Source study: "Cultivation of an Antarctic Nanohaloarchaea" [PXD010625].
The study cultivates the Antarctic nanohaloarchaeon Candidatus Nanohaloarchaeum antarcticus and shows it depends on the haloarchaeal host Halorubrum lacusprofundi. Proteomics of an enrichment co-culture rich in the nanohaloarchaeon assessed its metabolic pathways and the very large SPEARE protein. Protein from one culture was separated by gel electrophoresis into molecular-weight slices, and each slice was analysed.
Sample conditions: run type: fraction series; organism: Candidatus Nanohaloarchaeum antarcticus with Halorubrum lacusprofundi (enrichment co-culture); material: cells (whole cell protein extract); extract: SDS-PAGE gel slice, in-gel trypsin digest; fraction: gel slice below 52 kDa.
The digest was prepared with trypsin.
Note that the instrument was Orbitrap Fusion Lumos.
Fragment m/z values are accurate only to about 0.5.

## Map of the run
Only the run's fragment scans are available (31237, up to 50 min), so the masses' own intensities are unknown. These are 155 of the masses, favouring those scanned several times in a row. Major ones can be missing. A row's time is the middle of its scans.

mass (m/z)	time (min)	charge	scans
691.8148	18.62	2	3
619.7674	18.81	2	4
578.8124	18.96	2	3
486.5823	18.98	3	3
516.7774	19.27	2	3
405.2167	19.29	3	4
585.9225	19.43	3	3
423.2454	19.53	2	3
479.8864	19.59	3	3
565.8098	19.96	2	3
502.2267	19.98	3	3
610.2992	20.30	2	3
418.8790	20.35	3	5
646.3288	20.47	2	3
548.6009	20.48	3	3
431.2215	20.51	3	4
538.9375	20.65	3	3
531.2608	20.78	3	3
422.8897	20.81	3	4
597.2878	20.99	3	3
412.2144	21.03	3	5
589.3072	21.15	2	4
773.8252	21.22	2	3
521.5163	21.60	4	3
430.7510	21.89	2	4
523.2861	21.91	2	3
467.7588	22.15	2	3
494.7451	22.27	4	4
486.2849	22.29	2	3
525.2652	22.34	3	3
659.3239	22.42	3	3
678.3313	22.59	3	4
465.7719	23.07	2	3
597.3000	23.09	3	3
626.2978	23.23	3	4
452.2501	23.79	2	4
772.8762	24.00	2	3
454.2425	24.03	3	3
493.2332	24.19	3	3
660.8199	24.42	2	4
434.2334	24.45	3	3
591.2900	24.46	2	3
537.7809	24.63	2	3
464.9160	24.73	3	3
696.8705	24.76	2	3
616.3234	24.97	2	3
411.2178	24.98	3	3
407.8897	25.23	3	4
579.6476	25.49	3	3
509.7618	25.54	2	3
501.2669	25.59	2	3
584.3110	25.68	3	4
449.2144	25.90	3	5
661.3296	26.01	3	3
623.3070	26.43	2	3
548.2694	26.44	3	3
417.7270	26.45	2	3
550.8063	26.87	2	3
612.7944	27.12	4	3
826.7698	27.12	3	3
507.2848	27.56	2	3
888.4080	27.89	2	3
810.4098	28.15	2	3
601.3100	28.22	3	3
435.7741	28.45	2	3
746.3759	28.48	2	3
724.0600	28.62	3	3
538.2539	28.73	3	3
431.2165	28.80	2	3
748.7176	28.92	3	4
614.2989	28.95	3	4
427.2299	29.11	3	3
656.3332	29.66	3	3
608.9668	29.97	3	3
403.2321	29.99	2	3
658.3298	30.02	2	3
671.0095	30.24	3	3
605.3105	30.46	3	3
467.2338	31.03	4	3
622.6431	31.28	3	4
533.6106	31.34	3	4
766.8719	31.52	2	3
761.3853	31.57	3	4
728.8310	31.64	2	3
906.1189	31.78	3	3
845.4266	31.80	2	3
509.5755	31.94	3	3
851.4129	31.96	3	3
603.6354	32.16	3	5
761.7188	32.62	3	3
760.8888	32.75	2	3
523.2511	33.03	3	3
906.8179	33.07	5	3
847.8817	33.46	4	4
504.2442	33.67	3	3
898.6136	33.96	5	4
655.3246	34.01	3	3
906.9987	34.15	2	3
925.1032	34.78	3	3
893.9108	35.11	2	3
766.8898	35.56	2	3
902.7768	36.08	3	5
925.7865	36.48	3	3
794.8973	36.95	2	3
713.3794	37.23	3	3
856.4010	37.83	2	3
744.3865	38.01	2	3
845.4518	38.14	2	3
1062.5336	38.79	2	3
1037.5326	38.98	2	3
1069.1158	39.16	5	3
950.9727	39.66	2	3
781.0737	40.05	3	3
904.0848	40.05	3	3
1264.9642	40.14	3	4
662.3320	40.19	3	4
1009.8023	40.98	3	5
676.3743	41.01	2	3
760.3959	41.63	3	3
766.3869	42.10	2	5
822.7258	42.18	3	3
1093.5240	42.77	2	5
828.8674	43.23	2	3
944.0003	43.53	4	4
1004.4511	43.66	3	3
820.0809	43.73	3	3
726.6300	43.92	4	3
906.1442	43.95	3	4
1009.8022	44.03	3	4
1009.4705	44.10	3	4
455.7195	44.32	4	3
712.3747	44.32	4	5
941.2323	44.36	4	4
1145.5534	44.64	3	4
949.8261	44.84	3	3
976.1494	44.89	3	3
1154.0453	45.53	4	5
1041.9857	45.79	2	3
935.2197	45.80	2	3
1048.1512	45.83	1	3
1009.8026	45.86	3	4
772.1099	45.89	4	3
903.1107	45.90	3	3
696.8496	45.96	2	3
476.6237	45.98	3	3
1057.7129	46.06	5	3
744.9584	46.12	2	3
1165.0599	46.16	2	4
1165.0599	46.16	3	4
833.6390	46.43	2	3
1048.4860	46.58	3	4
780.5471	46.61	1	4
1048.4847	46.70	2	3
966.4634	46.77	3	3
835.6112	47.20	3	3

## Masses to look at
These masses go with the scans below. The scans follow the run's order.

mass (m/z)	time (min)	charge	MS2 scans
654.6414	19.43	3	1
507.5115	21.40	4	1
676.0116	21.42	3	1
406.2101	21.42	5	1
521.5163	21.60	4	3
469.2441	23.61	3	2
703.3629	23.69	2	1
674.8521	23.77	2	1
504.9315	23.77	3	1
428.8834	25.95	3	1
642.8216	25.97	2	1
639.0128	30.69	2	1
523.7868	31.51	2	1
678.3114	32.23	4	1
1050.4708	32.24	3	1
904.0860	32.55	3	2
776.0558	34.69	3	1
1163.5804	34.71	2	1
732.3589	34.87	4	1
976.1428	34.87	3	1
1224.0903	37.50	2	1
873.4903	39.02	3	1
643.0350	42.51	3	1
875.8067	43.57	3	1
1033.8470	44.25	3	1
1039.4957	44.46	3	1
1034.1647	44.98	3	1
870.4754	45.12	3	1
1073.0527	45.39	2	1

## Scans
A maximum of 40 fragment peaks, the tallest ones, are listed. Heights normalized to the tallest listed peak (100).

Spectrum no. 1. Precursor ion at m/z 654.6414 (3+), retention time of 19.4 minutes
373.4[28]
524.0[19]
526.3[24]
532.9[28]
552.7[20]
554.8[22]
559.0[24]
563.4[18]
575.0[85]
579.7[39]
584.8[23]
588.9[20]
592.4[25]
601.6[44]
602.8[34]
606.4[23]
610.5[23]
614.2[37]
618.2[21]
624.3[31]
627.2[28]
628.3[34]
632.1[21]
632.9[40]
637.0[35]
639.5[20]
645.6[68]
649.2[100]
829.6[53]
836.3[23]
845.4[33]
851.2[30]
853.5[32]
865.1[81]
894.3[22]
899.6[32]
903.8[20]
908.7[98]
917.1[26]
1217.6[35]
Candidate sequences: {"EAC[+57.0215]RQAEAGEDNRVAASK": "very likely, 90%"}
Peak annotations: y7++ or y11+++ = 373.4, y10++ = 524.0, b5-H2O = 627.2, b5-NH3 = 628.3, b5 = 645.6, b15++ = 829.6, b7 = 845.4, b16++ = 865.1, b17-H2O++ or b8-NH3 = 899.6, b17++ = 908.7, y17++ = 917.1, b11 = 1217.6

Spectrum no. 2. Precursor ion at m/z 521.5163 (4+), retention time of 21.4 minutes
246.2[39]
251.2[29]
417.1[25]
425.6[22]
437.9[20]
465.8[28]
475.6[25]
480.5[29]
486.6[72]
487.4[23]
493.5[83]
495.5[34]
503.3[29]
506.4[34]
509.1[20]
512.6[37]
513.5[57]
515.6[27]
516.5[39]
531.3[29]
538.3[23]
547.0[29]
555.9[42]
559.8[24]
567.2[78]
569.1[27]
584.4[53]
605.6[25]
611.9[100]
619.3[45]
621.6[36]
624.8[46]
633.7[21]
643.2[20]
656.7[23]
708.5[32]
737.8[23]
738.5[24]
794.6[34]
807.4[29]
Candidate sequences: {"LHKADDH[+57.0215]VGVASAGHVADAR": "long shot, 10%", "LHKADDHVGVASAGH[+57.0215]VADAR": "long shot, 10%", "LHKADD[+57.0215]HVGVASAGHVADAR": "long shot, 5%", "LHKAD[+57.0215]DHVGVASAGHVADAR": "long shot, 5%", "anything else": "likely, 70%"}
These differ only in where the modification sits.
Peak annotations under the best match: y2 = 246.2, b2 = 251.2, b7++ = 437.9, y5 = 531.3, y12-H2O++ = 547.0, y12++ = 555.9, y17+++ or b17-H2O+++ = 569.1, y13++ = 605.6, y18+++ = 611.9, b14++ = 708.5

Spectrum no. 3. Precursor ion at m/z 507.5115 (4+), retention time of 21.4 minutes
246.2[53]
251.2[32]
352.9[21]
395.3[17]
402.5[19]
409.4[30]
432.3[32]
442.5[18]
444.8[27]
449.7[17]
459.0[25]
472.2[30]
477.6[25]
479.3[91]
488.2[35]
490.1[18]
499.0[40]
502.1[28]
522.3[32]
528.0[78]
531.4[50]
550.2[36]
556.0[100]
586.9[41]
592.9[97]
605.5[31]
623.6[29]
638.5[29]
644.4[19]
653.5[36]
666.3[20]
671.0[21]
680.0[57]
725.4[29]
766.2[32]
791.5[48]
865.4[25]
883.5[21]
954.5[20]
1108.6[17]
Candidate sequences: {"LHKADDHVGVASAGHVADAR selected as M+1": "likely, 70%", "IHKADDHVGVASAGHVADAR selected as M+1": "long shot, 30%"}
Mass alone cannot separate the I and L versions.
Peak annotations under the best match: y2 = 246.2, b2 = 251.2, b7++ = 409.4, y4 = 432.3, y9++ = 442.5, b8++ = 459.0, y15+++ = 488.2, y5 = 531.4, y17+++ = 550.2, y12++ = 556.0, y18+++ = 592.9, y13++ = 605.5, y19+++ = 638.5, b14-H2O++ = 671.0, b14++ = 680.0, y7 = 725.4, y9-H2O = 865.4, y9 = 883.5, y10 = 954.5

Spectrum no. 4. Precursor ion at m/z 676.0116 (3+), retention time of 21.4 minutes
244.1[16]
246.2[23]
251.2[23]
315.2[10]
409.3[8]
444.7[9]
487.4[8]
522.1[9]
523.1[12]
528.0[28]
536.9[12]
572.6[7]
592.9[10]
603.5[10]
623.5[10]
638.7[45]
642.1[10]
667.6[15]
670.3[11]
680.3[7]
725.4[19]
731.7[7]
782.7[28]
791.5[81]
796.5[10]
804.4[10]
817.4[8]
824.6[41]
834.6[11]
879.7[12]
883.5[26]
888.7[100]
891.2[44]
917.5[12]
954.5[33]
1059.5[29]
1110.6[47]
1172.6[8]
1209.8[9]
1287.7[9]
Candidate sequences: {"LHKADDHVGVASAGHVADAR": "toss-up, 50%", "IHKADDHVGVASAGHVADAR": "toss-up, 50%"}
Mass alone cannot separate the I and L versions.
Peak annotations under the best match: y2 = 246.2, b2 = 251.2, b7++ = 409.3, b9++ = 487.4, b10++ = 536.9, b11++ = 572.6, y18+++ = 592.9, y19+++ = 638.7, precursor-H2O+++ = 670.3, b6 = 680.3, y7 = 725.4, y15++ = 731.7, y8 = 796.5, b7 = 817.4, y17++ = 824.6, y18-H2O++ = 879.7, y9 = 883.5, y18++ = 888.7, b18++ = 891.2, b19-H2O++ = 917.5, y10 = 954.5, y12 = 1110.6, y13 = 1209.8

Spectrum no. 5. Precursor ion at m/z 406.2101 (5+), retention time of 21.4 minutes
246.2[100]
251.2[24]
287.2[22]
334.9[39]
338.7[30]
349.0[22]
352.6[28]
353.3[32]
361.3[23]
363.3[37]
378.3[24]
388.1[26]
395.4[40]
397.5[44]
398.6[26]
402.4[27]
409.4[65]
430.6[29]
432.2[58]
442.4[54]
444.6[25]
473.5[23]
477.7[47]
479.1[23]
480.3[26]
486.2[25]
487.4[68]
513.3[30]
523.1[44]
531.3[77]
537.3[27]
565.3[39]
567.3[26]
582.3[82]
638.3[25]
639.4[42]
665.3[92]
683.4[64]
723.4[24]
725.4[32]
Candidate sequences: {"LHKADDHVGVASAGHVADAR selected as M+1": "likely, 70%", "IHKADDHVGVASAGHVADAR selected as M+1": "long shot, 30%"}
Mass alone cannot separate the I and L versions.
Peak annotations under the best match: y2 = 246.2, b2 = 251.2, y3 or b3-H2O = 361.3, y7++ = 363.3, precursor-H2O^5 = 402.4, b7++ = 409.4, y4 = 432.2, y9++ = 442.4, y10++ = 477.7, b9++ = 487.4, y5-H2O = 513.3, y5 = 531.3, b5 = 565.3, y7 = 725.4

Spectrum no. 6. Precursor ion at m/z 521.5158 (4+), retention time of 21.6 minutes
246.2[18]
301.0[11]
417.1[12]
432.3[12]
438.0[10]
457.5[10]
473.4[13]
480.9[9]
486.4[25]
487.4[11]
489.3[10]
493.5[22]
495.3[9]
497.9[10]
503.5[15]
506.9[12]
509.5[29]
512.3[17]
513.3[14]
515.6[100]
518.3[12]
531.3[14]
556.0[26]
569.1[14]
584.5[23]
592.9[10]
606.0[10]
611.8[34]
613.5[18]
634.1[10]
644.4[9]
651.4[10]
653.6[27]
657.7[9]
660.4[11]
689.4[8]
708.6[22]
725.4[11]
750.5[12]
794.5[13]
Candidate sequences: {"LH[+57.0215]KADDHVGVASAGHVADAR": "long shot, 20%", "[+57.0215]-LHKADDHVGVASAGHVADAR": "long shot, 15%", "LHKADDH[+57.0215]VGVASAGHVADAR": "long shot, 15%", "LHKADD[+57.0215]HVGVASAGHVADAR": "long shot, 5%", "anything else": "toss-up, 45%"}
These differ only in where the modification sits.
Peak annotations under the best match: y2 = 246.2, y4 = 432.3, b7++ = 438.0, b4-H2O = 489.3, b9++ = 515.6, y5 = 531.3, y12++ = 556.0, b12++ = 644.4, b14++ = 708.6, y7 = 725.4

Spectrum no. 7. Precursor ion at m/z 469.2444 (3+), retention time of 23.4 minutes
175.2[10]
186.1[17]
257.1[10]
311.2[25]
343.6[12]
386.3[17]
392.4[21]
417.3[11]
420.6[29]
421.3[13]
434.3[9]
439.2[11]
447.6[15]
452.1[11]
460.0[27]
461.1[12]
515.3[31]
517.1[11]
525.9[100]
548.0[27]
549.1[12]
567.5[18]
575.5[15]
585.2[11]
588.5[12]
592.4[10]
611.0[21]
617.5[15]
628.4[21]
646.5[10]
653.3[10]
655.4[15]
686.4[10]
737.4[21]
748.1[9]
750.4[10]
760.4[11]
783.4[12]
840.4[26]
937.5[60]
Candidate sequences: {"ANAVLPGPHE[+57.0215]TSR": "toss-up, 45%", "ANAVLPGPH[+57.0215]ETSR": "long shot, 30%", "anything else": "long shot, 25%"}
These differ only in where the modification sits.
Peak annotations under the best match: y1 = 175.2, b2 = 186.1, b3 = 257.1, y6++ = 392.4, y9++ = 525.9, y10++ = 575.5, y11++ = 611.0, y5 = 686.4, y6 = 783.4, y7 = 840.4, y8 = 937.5

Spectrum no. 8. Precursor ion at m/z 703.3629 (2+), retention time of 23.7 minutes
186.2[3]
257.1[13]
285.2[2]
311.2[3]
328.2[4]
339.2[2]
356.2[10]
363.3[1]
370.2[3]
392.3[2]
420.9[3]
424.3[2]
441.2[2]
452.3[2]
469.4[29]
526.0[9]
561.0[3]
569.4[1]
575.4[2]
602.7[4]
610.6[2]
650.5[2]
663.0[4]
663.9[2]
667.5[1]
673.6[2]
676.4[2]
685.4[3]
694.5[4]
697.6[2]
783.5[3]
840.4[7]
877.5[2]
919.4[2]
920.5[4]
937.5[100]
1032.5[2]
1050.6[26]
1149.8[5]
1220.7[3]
Candidate sequences: {"ANAVLPGPH[+57.0215]ETSR": "toss-up, 55%", "ANAVLPGPHE[+57.0215]TSR": "long shot, 20%", "anything else": "long shot, 25%"}
These differ only in where the modification sits.
Peak annotations under the best match: b2 = 186.2, b3 = 257.1, a4 = 328.2, b4-NH3 = 339.2, b4 = 356.2, y3 = 363.3, y7++ = 420.9, a5 = 441.2, b5-NH3 = 452.3, b5 or y8++ = 469.4, y9++ = 526.0, precursor-H2O++ = 694.5, y6 = 783.5, y7 = 840.4, y8-NH3 = 920.5, y8 = 937.5, y9-H2O = 1032.5, y9 = 1050.6, y10 = 1149.8, y11 = 1220.7

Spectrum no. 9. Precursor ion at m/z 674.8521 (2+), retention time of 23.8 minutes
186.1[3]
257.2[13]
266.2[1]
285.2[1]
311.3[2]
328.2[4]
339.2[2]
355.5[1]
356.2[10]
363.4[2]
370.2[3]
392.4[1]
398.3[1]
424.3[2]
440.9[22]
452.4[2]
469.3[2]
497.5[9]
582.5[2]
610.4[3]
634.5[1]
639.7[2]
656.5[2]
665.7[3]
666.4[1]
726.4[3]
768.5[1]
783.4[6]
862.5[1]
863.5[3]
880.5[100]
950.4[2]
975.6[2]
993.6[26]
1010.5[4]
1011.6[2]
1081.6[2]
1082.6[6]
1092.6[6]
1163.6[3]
Candidate sequences: {"ANAVLPGPHETSR": "near certain, 99%"}
Peak annotations: b2 = 186.1, b3 = 257.2, a4 = 328.2, b4-NH3 = 339.2, b4 = 356.2, y8++ = 440.9, b5 = 469.3, y9++ = 497.5, y6 = 726.4, y7 = 783.4, y8-H2O = 862.5, y8-NH3 = 863.5, y8 = 880.5, y9-H2O = 975.6, y9 = 993.6, y10 = 1092.6, y11 = 1163.6

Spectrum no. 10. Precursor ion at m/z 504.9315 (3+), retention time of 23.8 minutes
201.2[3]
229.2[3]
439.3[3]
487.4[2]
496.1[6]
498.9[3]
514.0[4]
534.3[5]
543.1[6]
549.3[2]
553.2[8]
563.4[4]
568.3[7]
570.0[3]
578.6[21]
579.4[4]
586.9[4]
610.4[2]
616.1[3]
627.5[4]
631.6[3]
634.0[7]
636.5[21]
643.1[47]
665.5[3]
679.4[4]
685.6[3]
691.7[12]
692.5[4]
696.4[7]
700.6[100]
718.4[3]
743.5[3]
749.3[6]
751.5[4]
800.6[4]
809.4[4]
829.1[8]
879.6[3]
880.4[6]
Candidate sequences: {"IDEAYREGIYRK": "very likely, 95%"}
Peak annotations: b2 = 229.2, b7++ = 439.3, y9++ = 578.6, y5 = 636.5, y10++ = 643.1, y11-H2O++ or y11-NH3++ = 691.7, y11++ = 700.6

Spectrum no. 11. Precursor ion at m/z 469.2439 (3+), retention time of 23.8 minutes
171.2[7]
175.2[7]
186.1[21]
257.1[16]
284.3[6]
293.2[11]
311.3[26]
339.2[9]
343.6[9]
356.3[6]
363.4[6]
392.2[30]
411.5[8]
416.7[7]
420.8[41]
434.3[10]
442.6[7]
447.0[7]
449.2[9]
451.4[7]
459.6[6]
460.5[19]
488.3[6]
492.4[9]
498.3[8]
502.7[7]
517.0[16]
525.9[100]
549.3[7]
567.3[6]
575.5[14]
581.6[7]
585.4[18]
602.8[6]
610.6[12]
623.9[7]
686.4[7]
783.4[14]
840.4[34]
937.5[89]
Against scan 9, this peptide measures about 57.02 Da heavier. The peaks in common include that scan's b2, b3 and b4. Shifted by that mass, divided by the ion's charge: that scan's y6 to 783.4, y7 to 840.4, y8 to 937.5, y9++ to 525.9.
Candidate sequences: {"ANAVLPGPH[+57.0215]ETSR": "toss-up, 55%", "ANAVLPGPHE[+57.0215]TSR": "long shot, 20%", "anything else": "long shot, 25%"}
These differ only in where the modification sits.
Peak annotations under the best match: y1 = 175.2, b2 = 186.1, b3 = 257.1, b4-NH3 = 339.2, y5++ = 343.6, b4 = 356.3, y3 = 363.4, y6++ = 392.2, y7++ = 420.8, b9-H2O++ or b9-NH3++ = 449.2, y4 = 492.4, y9-H2O++ = 517.0, y9++ = 525.9, b6-NH3 = 549.3, y10++ = 575.5, y11++ = 610.6, y5 = 686.4, y6 = 783.4, y7 = 840.4, y8 = 937.5

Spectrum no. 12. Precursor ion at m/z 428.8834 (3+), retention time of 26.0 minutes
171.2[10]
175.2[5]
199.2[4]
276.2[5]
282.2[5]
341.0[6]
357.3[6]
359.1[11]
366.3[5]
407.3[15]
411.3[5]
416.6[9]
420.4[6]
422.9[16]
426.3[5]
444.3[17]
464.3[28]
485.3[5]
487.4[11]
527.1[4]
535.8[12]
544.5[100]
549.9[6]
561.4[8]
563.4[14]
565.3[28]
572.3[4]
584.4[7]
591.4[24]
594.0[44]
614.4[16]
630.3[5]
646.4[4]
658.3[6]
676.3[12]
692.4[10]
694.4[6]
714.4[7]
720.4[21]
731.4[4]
Candidate sequences: {"TRVSFETGMTR": "near certain, 99%"}
Peak annotations: y1 = 175.2, y2 = 276.2, b3 = 357.3, y3 = 407.3, b7++ = 411.3, b4-H2O = 426.3, b4 = 444.3, y4 = 464.3, y5 = 565.3, b5 = 591.4, y6-H2O = 676.3, y6 = 694.4, b6 = 720.4

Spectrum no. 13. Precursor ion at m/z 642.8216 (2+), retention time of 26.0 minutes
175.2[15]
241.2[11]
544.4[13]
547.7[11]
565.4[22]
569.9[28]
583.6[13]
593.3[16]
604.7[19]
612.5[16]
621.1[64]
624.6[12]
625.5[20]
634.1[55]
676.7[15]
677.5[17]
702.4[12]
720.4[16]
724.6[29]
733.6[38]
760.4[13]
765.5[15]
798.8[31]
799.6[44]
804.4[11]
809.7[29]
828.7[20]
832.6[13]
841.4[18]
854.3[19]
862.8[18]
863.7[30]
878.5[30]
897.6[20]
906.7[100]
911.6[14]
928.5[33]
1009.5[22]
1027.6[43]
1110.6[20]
Same neutral mass as scan 12, at another charge and at about the same time. Recurring here: that scan's b6, y1 and y5.
Candidate sequences: {"TRVSFETGMTR": "near certain, 99%"}
Peak annotations: y1 = 175.2, b2-NH3 = 241.2, y5 = 565.4, precursor-H2O++ = 634.1, b6-H2O = 702.4, b6 = 720.4, b7-NH3 = 804.4, y7 = 841.4, b8 = 878.5, y8 = 928.5, b9 = 1009.5, y9 = 1027.6, b10 = 1110.6

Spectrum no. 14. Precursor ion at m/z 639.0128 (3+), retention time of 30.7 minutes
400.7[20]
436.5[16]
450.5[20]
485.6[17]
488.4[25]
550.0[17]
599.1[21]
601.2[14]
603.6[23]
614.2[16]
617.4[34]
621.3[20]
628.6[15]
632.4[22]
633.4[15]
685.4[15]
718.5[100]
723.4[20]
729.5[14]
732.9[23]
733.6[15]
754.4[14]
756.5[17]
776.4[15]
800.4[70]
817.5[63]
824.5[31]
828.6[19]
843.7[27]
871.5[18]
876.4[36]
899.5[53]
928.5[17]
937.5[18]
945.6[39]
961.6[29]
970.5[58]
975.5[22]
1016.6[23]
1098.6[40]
Candidate sequences: {"TQREVADVAQVTEVTIR": "near certain, 99%"}
Peak annotations: b8++ = 450.5, y4 = 488.4, b5 = 614.2, y5 = 617.4, b6 = 685.4, y6 = 718.5, y14-H2O++ = 756.5, b7 = 800.4, y7 = 817.5, y15++ = 843.7, b8 = 899.5, y8-NH3 = 928.5, y8 = 945.6, b9 = 970.5, y9 = 1016.6, b10 = 1098.6

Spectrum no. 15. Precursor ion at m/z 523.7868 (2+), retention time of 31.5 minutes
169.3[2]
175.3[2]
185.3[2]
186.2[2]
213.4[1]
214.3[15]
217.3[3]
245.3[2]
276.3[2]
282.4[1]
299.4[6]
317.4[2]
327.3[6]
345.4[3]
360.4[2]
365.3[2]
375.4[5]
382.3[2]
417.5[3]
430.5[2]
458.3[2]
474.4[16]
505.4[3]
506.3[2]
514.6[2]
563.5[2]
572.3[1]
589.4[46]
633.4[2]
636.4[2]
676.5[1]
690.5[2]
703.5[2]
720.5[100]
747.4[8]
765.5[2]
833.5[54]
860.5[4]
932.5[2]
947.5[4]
Candidate sequences: {"GGVIMDVVTR": "near certain, 99%"}
Peak annotations: b3 = 214.3, y2 = 276.3, a4 = 299.4, b4 = 327.3, y3 = 375.4, y7++ = 417.5, b5 = 458.3, y4 = 474.4, y5 = 589.4, y6 = 720.5, y7 = 833.5

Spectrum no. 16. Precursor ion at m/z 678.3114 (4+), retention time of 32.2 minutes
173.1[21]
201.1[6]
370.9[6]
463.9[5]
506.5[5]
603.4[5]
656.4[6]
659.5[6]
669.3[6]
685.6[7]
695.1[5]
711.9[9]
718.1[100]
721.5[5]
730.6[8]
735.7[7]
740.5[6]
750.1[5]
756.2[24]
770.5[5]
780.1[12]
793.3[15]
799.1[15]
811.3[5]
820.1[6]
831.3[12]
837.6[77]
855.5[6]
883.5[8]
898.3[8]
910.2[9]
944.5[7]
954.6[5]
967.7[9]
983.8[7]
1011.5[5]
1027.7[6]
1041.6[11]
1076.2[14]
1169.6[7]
Candidate sequences: {"SLDEDPSGDHVVAAFEDADHETVVR": "near certain, 99%"}
Peak annotations: a2 = 173.1, b2 = 201.1, y6++ = 370.9, y5 = 603.4, y18+++ = 656.4, y11++ = 659.5, y12++ = 695.1, y20-H2O+++ = 711.9, y20+++ = 718.1, y13-H2O++ = 721.5, y13++ = 730.6, y6 = 740.5, y21+++ = 756.2, y14++ or b22+++ = 780.1, y22-H2O+++ = 793.3, y22+++ = 799.1, y23+++ = 837.6, y7 = 855.5, b9-H2O or y16++ = 898.3, y19++ = 1027.7, y9 = 1041.6, y20++ = 1076.2, b22++ = 1169.6

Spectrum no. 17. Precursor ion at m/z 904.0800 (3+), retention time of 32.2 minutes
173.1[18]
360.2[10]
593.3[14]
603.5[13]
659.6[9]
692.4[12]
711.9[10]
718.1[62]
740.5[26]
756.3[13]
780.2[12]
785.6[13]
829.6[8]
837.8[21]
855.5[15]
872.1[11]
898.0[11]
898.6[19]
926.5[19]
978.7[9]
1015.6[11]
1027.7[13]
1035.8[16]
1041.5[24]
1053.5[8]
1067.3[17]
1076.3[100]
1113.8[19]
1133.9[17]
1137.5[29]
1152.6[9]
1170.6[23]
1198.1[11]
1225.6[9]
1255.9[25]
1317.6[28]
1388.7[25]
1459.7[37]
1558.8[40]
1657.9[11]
The same neutral mass as scan 16, in a different charge state and at about the same time. Recurring here: that scan's y7, y9, y11++, y19++, y20++, y20+++, y21+++ and y23+++.
Candidate sequences: {"SLDEDPSGDHVVAAFEDADHETVVR": "near certain, 99%"}
Peak annotations: a2 = 173.1, y5 = 603.5, y11++ = 659.6, y20+++ = 718.1, y6 = 740.5, y21+++ = 756.3, y14++ or b22+++ = 780.2, y15++ = 829.6, y23+++ = 837.8, y7 = 855.5, y16++ = 898.0, y8 = 926.5, y19++ = 1027.7, y9 = 1041.5, b10 = 1053.5, y20-H2O++ = 1067.3, y20++ = 1076.3, y21++ = 1133.9, b11 or y10-H2O = 1152.6, y10 = 1170.6, y22++ = 1198.1, y23++ = 1255.9, y11 = 1317.6, y12 = 1388.7, y13 = 1459.7, y14 = 1558.8, y15 = 1657.9

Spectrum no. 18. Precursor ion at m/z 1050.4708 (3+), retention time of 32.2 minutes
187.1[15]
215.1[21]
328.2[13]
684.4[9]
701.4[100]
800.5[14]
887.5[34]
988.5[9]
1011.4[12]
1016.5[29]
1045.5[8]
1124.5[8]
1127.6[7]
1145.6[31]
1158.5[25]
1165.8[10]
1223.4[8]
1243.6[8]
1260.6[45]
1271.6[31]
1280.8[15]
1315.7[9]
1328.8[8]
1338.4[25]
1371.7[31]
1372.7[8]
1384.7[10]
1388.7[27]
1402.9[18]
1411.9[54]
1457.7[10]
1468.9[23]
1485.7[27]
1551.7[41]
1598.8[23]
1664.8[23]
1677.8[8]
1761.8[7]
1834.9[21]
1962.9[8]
Candidate sequences: {"DVIFDDDTEHQGIIYQDEESVPYHER": "near certain, 99%"}
Peak annotations: a2 = 187.1, b2 = 215.1, b3 = 328.2, y5-NH3 = 684.4, y5 = 701.4, y6 = 800.5, y7 = 887.5, y8 = 1016.5, y9-H2O = 1127.6, y9 = 1145.6, y19++ = 1165.8, y20++ = 1223.4, y10-NH3 = 1243.6, y10 = 1260.6, y21-H2O++ = 1271.6, y21++ = 1280.8, b11 = 1315.7, y22++ = 1338.4, y11-NH3 = 1371.7, y11 = 1388.7, y23++ = 1411.9, a13 = 1457.7, b13 = 1485.7, y12 = 1551.7, b14 = 1598.8, y13 = 1664.8, b15 = 1761.8, y15 = 1834.9, y16 = 1962.9

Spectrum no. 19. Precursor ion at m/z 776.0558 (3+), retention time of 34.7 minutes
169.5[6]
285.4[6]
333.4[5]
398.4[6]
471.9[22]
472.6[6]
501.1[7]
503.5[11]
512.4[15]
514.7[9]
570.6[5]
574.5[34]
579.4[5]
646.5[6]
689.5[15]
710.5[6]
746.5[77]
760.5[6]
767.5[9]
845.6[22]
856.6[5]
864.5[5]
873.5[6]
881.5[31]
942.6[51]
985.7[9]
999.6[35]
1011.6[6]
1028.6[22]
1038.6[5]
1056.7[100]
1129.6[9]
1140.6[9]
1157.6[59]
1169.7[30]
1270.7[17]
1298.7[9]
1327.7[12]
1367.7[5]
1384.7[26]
Candidate sequences: {"FHINPTGNFEIGGPVGDAGLTGR": "near certain, 99%"}
Peak annotations: b2 = 285.4, y3 = 333.4, b3 = 398.4, y10++ = 471.9, y5 = 503.5, b4 = 512.4, b9++ = 514.7, y6 = 574.5, b10++ = 579.4, y7 = 689.5, b6 = 710.5, y8 = 746.5, b7 = 767.5, y9 = 845.6, b8-NH3 = 864.5, b8 = 881.5, y10 = 942.6, y11 = 999.6, b9-NH3 = 1011.6, b9 = 1028.6, y12-H2O = 1038.6, y12 = 1056.7, a10 = 1129.6, b10-NH3 = 1140.6, b10 = 1157.6, y13 = 1169.7, b11 = 1270.7, y14 = 1298.7, b12 = 1327.7, b13-NH3 = 1367.7, b13 = 1384.7

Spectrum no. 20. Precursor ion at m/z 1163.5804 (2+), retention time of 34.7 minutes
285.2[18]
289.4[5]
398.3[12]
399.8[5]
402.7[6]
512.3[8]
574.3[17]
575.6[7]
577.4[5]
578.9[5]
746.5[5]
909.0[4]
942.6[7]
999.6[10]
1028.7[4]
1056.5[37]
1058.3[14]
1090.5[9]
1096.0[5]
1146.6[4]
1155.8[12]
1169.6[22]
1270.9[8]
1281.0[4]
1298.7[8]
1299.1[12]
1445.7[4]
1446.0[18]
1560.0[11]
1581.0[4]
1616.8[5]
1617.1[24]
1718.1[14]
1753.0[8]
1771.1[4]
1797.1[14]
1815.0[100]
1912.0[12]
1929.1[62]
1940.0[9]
The same neutral mass as scan 19, in a different charge state and at about the same time. Shared peaks include scan 19's b11, y6, y8, y10, y11, y12, y13 and y14.
Candidate sequences: {"FHINPTGNFEIGGPVGDAGLTGR": "near certain, 99%"}
Peak annotations: b2 = 285.2, b3 = 398.3, b4 = 512.3, y6 = 574.3, y8 = 746.5, y10 = 942.6, y11 = 999.6, b9 = 1028.7, y12 = 1056.5, y22++ = 1090.5, y13 = 1169.6, b11 = 1270.9, y14-H2O = 1281.0, y14 = 1298.7, y15 = 1446.0, y16 = 1560.0, b15 = 1581.0, y17 = 1617.1, y18 = 1718.1, b17 = 1753.0, y19-H2O = 1797.1, y19 = 1815.0, y20-NH3 = 1912.0, y20 = 1929.1

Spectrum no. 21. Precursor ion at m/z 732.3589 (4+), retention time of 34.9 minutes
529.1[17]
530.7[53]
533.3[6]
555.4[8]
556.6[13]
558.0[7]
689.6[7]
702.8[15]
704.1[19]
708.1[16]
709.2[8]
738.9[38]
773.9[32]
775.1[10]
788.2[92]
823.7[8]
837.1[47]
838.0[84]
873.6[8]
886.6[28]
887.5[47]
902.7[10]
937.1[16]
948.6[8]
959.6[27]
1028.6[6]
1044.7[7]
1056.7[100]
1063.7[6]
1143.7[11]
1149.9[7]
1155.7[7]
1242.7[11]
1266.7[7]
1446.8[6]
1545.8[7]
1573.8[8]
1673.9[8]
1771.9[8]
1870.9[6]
Candidate sequences: {"VPEGFVDEC[+57.0215]LDRGVVVVPGEAFGEHGR": "near certain, 99%"}
Peak annotations: y10++ = 529.1, b5 = 530.7, y5 = 555.4, y6 = 702.8, y7 = 773.9, b15++ = 837.1, b8 = 873.6, b16++ = 886.6, y8 = 902.7, y9 = 959.6, y10 = 1056.7, y21++ = 1149.9, y11 = 1155.7, b14 = 1573.8, b16 = 1771.9, b17 = 1870.9

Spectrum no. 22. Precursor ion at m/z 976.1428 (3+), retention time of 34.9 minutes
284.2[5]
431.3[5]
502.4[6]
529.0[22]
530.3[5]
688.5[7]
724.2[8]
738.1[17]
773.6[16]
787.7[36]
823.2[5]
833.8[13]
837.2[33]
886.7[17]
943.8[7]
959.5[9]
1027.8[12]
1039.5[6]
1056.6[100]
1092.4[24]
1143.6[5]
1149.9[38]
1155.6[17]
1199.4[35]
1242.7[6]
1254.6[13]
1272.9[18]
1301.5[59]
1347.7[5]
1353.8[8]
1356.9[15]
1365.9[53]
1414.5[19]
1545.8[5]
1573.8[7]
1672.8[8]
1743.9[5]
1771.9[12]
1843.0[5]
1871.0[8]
Same neutral mass as scan 21, in a different charge state and at about the same time. Shared peaks include scan 21's b16++, b17, y7, y9, y10, y10++, y11 and y21++.
Candidate sequences: {"VPEGFVDEC[+57.0215]LDRGVVVVPGEAFGEHGR": "near certain, 99%"}
Peak annotations: a5 = 502.4, y10++ = 529.0, b5 = 530.3, b13++ = 738.1, y7 = 773.6, b14++ = 787.7, y16++ = 833.8, b15++ = 837.2, b16++ = 886.7, y9 = 959.5, y19++ = 1027.8, y10-NH3 = 1039.5, y10 = 1056.6, y20++ = 1092.4, y21++ = 1149.9, y11 = 1155.6, y22++ = 1199.4, y12 = 1254.6, y23++ = 1272.9, y24++ = 1301.5, y13 = 1353.8, y25-H2O++ = 1356.9, y25++ = 1365.9, y26++ = 1414.5, b14 = 1573.8, b15 = 1672.8, a16 = 1743.9, b16 = 1771.9, a17 = 1843.0, b17 = 1871.0

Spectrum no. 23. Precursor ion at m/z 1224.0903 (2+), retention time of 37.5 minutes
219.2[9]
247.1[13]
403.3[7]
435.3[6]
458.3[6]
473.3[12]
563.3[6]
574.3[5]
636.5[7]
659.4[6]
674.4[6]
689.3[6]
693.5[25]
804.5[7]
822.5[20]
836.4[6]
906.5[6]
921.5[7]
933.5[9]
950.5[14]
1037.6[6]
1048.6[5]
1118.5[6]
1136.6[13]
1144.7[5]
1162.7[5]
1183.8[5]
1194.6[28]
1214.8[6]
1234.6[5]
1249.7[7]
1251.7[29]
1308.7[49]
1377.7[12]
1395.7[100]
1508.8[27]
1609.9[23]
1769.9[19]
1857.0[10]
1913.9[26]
Candidate sequences: {"FVVGMGSC[+57.0215]TISGGPFQEGYNVIK": "near certain, 99%"}
Peak annotations: a2 = 219.2, b2 = 247.1, b4 = 403.3, y4 = 473.3, a6 = 563.3, b6-NH3 = 574.3, y5 = 636.5, y13-H2O++ = 689.3, y6 = 693.5, y7-H2O = 804.5, y7 = 822.5, b9-H2O = 921.5, y8-NH3 = 933.5, y8 = 950.5, y10 = 1194.6, y11-NH3 = 1234.6, y11 = 1251.7, y12 = 1308.7, y13-H2O = 1377.7, y13 = 1395.7, y14 = 1508.8, y15 = 1609.9, y16 = 1769.9, y17 = 1857.0, y18 = 1913.9

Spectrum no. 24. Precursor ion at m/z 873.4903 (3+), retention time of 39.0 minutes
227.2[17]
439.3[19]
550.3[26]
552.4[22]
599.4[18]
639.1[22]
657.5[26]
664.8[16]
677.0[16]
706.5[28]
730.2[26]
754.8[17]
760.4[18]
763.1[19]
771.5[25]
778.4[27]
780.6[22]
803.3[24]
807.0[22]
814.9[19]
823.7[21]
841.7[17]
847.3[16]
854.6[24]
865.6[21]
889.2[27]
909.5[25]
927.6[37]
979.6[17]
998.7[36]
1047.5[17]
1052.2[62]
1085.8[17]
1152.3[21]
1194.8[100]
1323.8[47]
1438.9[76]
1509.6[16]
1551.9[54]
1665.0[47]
Candidate sequences: {"AMLAEPEVLLLDEPVAGVNPTLAKK": "near certain, 99%"}
Peak annotations: y6 = 657.5, y7 = 771.5, y9-H2O = 909.5, y9 = 927.6, y10 = 998.7, y20++ = 1052.2, y22++ = 1152.3, y12 = 1194.8, y13 = 1323.8, y14 = 1438.9, y15 = 1551.9, y16 = 1665.0

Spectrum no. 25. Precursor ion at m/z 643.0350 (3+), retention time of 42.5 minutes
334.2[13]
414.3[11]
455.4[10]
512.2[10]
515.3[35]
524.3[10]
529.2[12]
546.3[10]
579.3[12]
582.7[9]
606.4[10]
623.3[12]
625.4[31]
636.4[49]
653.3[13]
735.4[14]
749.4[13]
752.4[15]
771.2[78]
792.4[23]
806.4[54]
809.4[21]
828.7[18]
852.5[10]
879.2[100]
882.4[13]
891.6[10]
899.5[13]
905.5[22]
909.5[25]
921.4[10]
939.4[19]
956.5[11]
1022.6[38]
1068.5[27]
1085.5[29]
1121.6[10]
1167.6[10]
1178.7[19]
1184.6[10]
Candidate sequences: {"AVTDPVRVAIVGLGWFAR": "near certain, 99%"}
Peak annotations: b9++ = 455.4, b10++ = 512.2, y4 = 579.3, y5 = 636.4, y6 = 749.4, y14++ = 771.2, y7 = 806.4, y15++ = 828.7, y16++ = 879.2, y8 = 905.5, b9 = 909.5, b10 = 1022.6, b11 = 1121.6, b12 = 1178.7

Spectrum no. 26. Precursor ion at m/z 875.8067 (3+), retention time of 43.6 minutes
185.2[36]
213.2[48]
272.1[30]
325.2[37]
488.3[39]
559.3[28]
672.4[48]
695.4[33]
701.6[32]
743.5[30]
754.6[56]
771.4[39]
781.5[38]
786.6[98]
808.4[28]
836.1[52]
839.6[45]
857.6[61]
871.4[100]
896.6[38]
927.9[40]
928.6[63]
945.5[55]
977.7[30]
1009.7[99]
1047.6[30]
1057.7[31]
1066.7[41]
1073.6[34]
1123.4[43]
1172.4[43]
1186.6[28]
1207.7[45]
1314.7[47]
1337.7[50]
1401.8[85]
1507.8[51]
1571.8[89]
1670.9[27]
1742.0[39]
Candidate sequences: unidentified

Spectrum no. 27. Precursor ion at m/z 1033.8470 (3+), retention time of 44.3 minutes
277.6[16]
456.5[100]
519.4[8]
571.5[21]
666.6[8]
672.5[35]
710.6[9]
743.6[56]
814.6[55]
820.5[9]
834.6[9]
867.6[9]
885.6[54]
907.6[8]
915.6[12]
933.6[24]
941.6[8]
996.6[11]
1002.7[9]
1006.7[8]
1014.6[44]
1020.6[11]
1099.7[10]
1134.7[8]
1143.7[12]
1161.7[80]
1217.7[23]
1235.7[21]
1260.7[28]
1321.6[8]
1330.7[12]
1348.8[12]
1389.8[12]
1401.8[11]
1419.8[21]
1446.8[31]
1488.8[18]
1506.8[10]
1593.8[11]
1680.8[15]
Candidate sequences: {"IYLEGGSGGVSGGTLASFGEVFEAAATDPLAR": "near certain, 99%"}
Peak annotations: y4 = 456.5, b4 = 519.4, y5 = 571.5, y6 = 672.5, b16++ = 710.6, y7 = 743.6, y8 = 814.6, b9 = 834.6, y9-H2O or y17-H2O++ = 867.6, y9 = 885.6, b10-H2O = 915.6, b10 = 933.6, y10-H2O = 996.6, b11-H2O = 1002.7, y10 = 1014.6, b11 = 1020.6, b13 = 1134.7, b24++ or y11-H2O = 1143.7, y11 = 1161.7, b14-H2O = 1217.7, b14 = 1235.7, y12 = 1260.7, b15-H2O = 1330.7, b15 = 1348.8, y13 = 1389.8, b16-H2O = 1401.8, b16 = 1419.8, y14 = 1446.8, b17-H2O = 1488.8, b17 = 1506.8, y15 = 1593.8, y16 = 1680.8

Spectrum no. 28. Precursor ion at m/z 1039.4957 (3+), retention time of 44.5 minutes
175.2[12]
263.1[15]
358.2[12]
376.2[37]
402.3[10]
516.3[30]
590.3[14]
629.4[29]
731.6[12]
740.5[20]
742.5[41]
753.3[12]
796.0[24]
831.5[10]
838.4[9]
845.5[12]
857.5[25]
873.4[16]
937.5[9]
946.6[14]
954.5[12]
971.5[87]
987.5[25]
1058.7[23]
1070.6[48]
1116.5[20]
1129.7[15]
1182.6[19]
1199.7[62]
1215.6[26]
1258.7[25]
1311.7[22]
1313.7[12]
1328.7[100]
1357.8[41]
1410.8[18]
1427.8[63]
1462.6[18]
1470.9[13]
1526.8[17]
Candidate sequences: {"M[+15.9949]DLVDYKESSYDQVVEEVNDLLNQVR": "near certain, 99%"}
Peak annotations: y1 = 175.2, b2 = 263.1, b3-H2O = 358.2, b3 = 376.2, y3 = 402.3, y4 = 516.3, b5 = 590.3, y5 = 629.4, y6 = 742.5, b6 = 753.3, b13++ = 796.0, b14++ = 845.5, y7 = 857.5, y8-NH3 = 954.5, y8 = 971.5, y9 = 1070.6, y20++ or y10-NH3 = 1182.6, y10 = 1199.7, y11-NH3 = 1311.7, y11 = 1328.7, y12-NH3 = 1410.8, y12 = 1427.8, b12 = 1462.6, y13 = 1526.8

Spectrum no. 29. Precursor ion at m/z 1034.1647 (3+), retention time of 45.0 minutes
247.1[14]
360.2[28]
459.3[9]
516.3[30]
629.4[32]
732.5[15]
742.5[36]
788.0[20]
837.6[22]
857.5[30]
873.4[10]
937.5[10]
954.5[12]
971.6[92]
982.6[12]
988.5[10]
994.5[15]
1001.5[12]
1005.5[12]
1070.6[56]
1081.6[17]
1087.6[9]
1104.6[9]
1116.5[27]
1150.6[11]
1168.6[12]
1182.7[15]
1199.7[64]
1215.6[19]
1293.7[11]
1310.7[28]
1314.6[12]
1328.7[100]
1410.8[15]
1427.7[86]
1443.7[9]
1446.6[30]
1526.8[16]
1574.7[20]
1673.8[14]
Against scan 28, the neutral mass is about 15.99 Da lighter. Recurring here: that scan's y5, y6, y7, y8, y9, y10, y11 and y13. Shifted by that mass, divided by the ion's charge: scan 28's b2 to 247.1, b3 to 360.2, b12 to 1446.6, b13++ to 788.0, b14++ to 837.6.
Candidate sequences: {"MDLVDYKESSYDQVVEEVNDLLNQVR": "near certain, 99%"}
Peak annotations: b2 = 247.1, b3 = 360.2, b4 = 459.3, y4 = 516.3, y5 = 629.4, y6 = 742.5, b13++ = 788.0, b14++ = 837.6, y7 = 857.5, y8-NH3 = 954.5, y8 = 971.6, b8 = 994.5, y9 = 1070.6, b9 = 1081.6, b10-H2O = 1150.6, b10 = 1168.6, y20++ or y10-NH3 = 1182.7, y10 = 1199.7, y11-H2O = 1310.7, b11-NH3 = 1314.6, y11 = 1328.7, y12-NH3 = 1410.8, y12 or y24++ = 1427.7, b12 = 1446.6, y13 = 1526.8, b13 = 1574.7, b14 = 1673.8

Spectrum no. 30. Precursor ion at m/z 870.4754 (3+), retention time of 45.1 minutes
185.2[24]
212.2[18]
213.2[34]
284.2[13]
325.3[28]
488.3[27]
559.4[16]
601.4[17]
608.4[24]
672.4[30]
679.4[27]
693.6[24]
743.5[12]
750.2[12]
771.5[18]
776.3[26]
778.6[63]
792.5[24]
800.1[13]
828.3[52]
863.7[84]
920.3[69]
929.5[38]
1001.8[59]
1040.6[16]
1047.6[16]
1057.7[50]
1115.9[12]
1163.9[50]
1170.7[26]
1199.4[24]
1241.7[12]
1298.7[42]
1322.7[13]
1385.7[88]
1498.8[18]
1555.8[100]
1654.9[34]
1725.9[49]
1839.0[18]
Candidate sequences: unassigned

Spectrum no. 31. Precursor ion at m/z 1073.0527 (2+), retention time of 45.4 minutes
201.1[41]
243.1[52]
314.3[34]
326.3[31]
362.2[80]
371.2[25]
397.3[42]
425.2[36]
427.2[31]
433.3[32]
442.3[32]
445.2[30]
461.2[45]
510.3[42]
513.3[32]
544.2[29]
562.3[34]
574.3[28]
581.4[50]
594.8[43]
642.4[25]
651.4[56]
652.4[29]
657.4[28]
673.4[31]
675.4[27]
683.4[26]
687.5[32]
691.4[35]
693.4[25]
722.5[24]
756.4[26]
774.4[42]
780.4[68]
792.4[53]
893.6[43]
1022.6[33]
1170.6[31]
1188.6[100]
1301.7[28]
Candidate sequences: {"FVDVTETPLDALAAQLEAEL": "very likely, 90%"}
Peak annotations: b3 = 362.2, a4 = 433.3, y4 or b4 = 461.2, b5-H2O = 544.2, b5 = 562.3, y5 = 574.3, b6-H2O = 673.4, b6 = 691.4, y7-NH3 = 756.4, b7-H2O = 774.4, b7 = 792.4, b11-H2O = 1170.6, b11 = 1188.6, b12 = 1301.7

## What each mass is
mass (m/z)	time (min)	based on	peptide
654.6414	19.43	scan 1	EAC[+57.0215]RQAEAGEDNRVAASK
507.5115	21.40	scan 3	LHKADDHVGVASAGHVADAR selected as M+1 (I or L uncertain)
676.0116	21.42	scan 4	LHKADDHVGVASAGHVADAR (I or L uncertain)
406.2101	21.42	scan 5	LHKADDHVGVASAGHVADAR selected as M+1 (I or L uncertain)
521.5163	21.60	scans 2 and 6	LH[+57.0215]KADDHVGVASAGHVADAR (only a guess)
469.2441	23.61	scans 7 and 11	ANAVLPGPH[+57.0215]ETSR (uncertain)
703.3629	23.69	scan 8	ANAVLPGPH[+57.0215]ETSR (uncertain)
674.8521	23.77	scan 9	ANAVLPGPHETSR
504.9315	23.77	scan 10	IDEAYREGIYRK
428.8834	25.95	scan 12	TRVSFETGMTR
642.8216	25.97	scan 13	TRVSFETGMTR
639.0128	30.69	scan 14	TQREVADVAQVTEVTIR
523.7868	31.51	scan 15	GGVIMDVVTR
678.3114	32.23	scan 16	SLDEDPSGDHVVAAFEDADHETVVR
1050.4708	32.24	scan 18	DVIFDDDTEHQGIIYQDEESVPYHER
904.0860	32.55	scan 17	SLDEDPSGDHVVAAFEDADHETVVR
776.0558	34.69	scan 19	FHINPTGNFEIGGPVGDAGLTGR
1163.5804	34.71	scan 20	FHINPTGNFEIGGPVGDAGLTGR
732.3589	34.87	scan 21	VPEGFVDEC[+57.0215]LDRGVVVVPGEAFGEHGR
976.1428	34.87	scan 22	VPEGFVDEC[+57.0215]LDRGVVVVPGEAFGEHGR
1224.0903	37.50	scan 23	FVVGMGSC[+57.0215]TISGGPFQEGYNVIK
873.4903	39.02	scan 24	AMLAEPEVLLLDEPVAGVNPTLAKK
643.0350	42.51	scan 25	AVTDPVRVAIVGLGWFAR
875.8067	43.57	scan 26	not assigned
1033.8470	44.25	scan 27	IYLEGGSGGVSGGTLASFGEVFEAAATDPLAR
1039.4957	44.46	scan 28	M[+15.9949]DLVDYKESSYDQVVEEVNDLLNQVR
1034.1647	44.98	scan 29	MDLVDYKESSYDQVVEEVNDLLNQVR
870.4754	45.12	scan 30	not assigned
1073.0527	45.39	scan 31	FVDVTETPLDALAAQLEAEL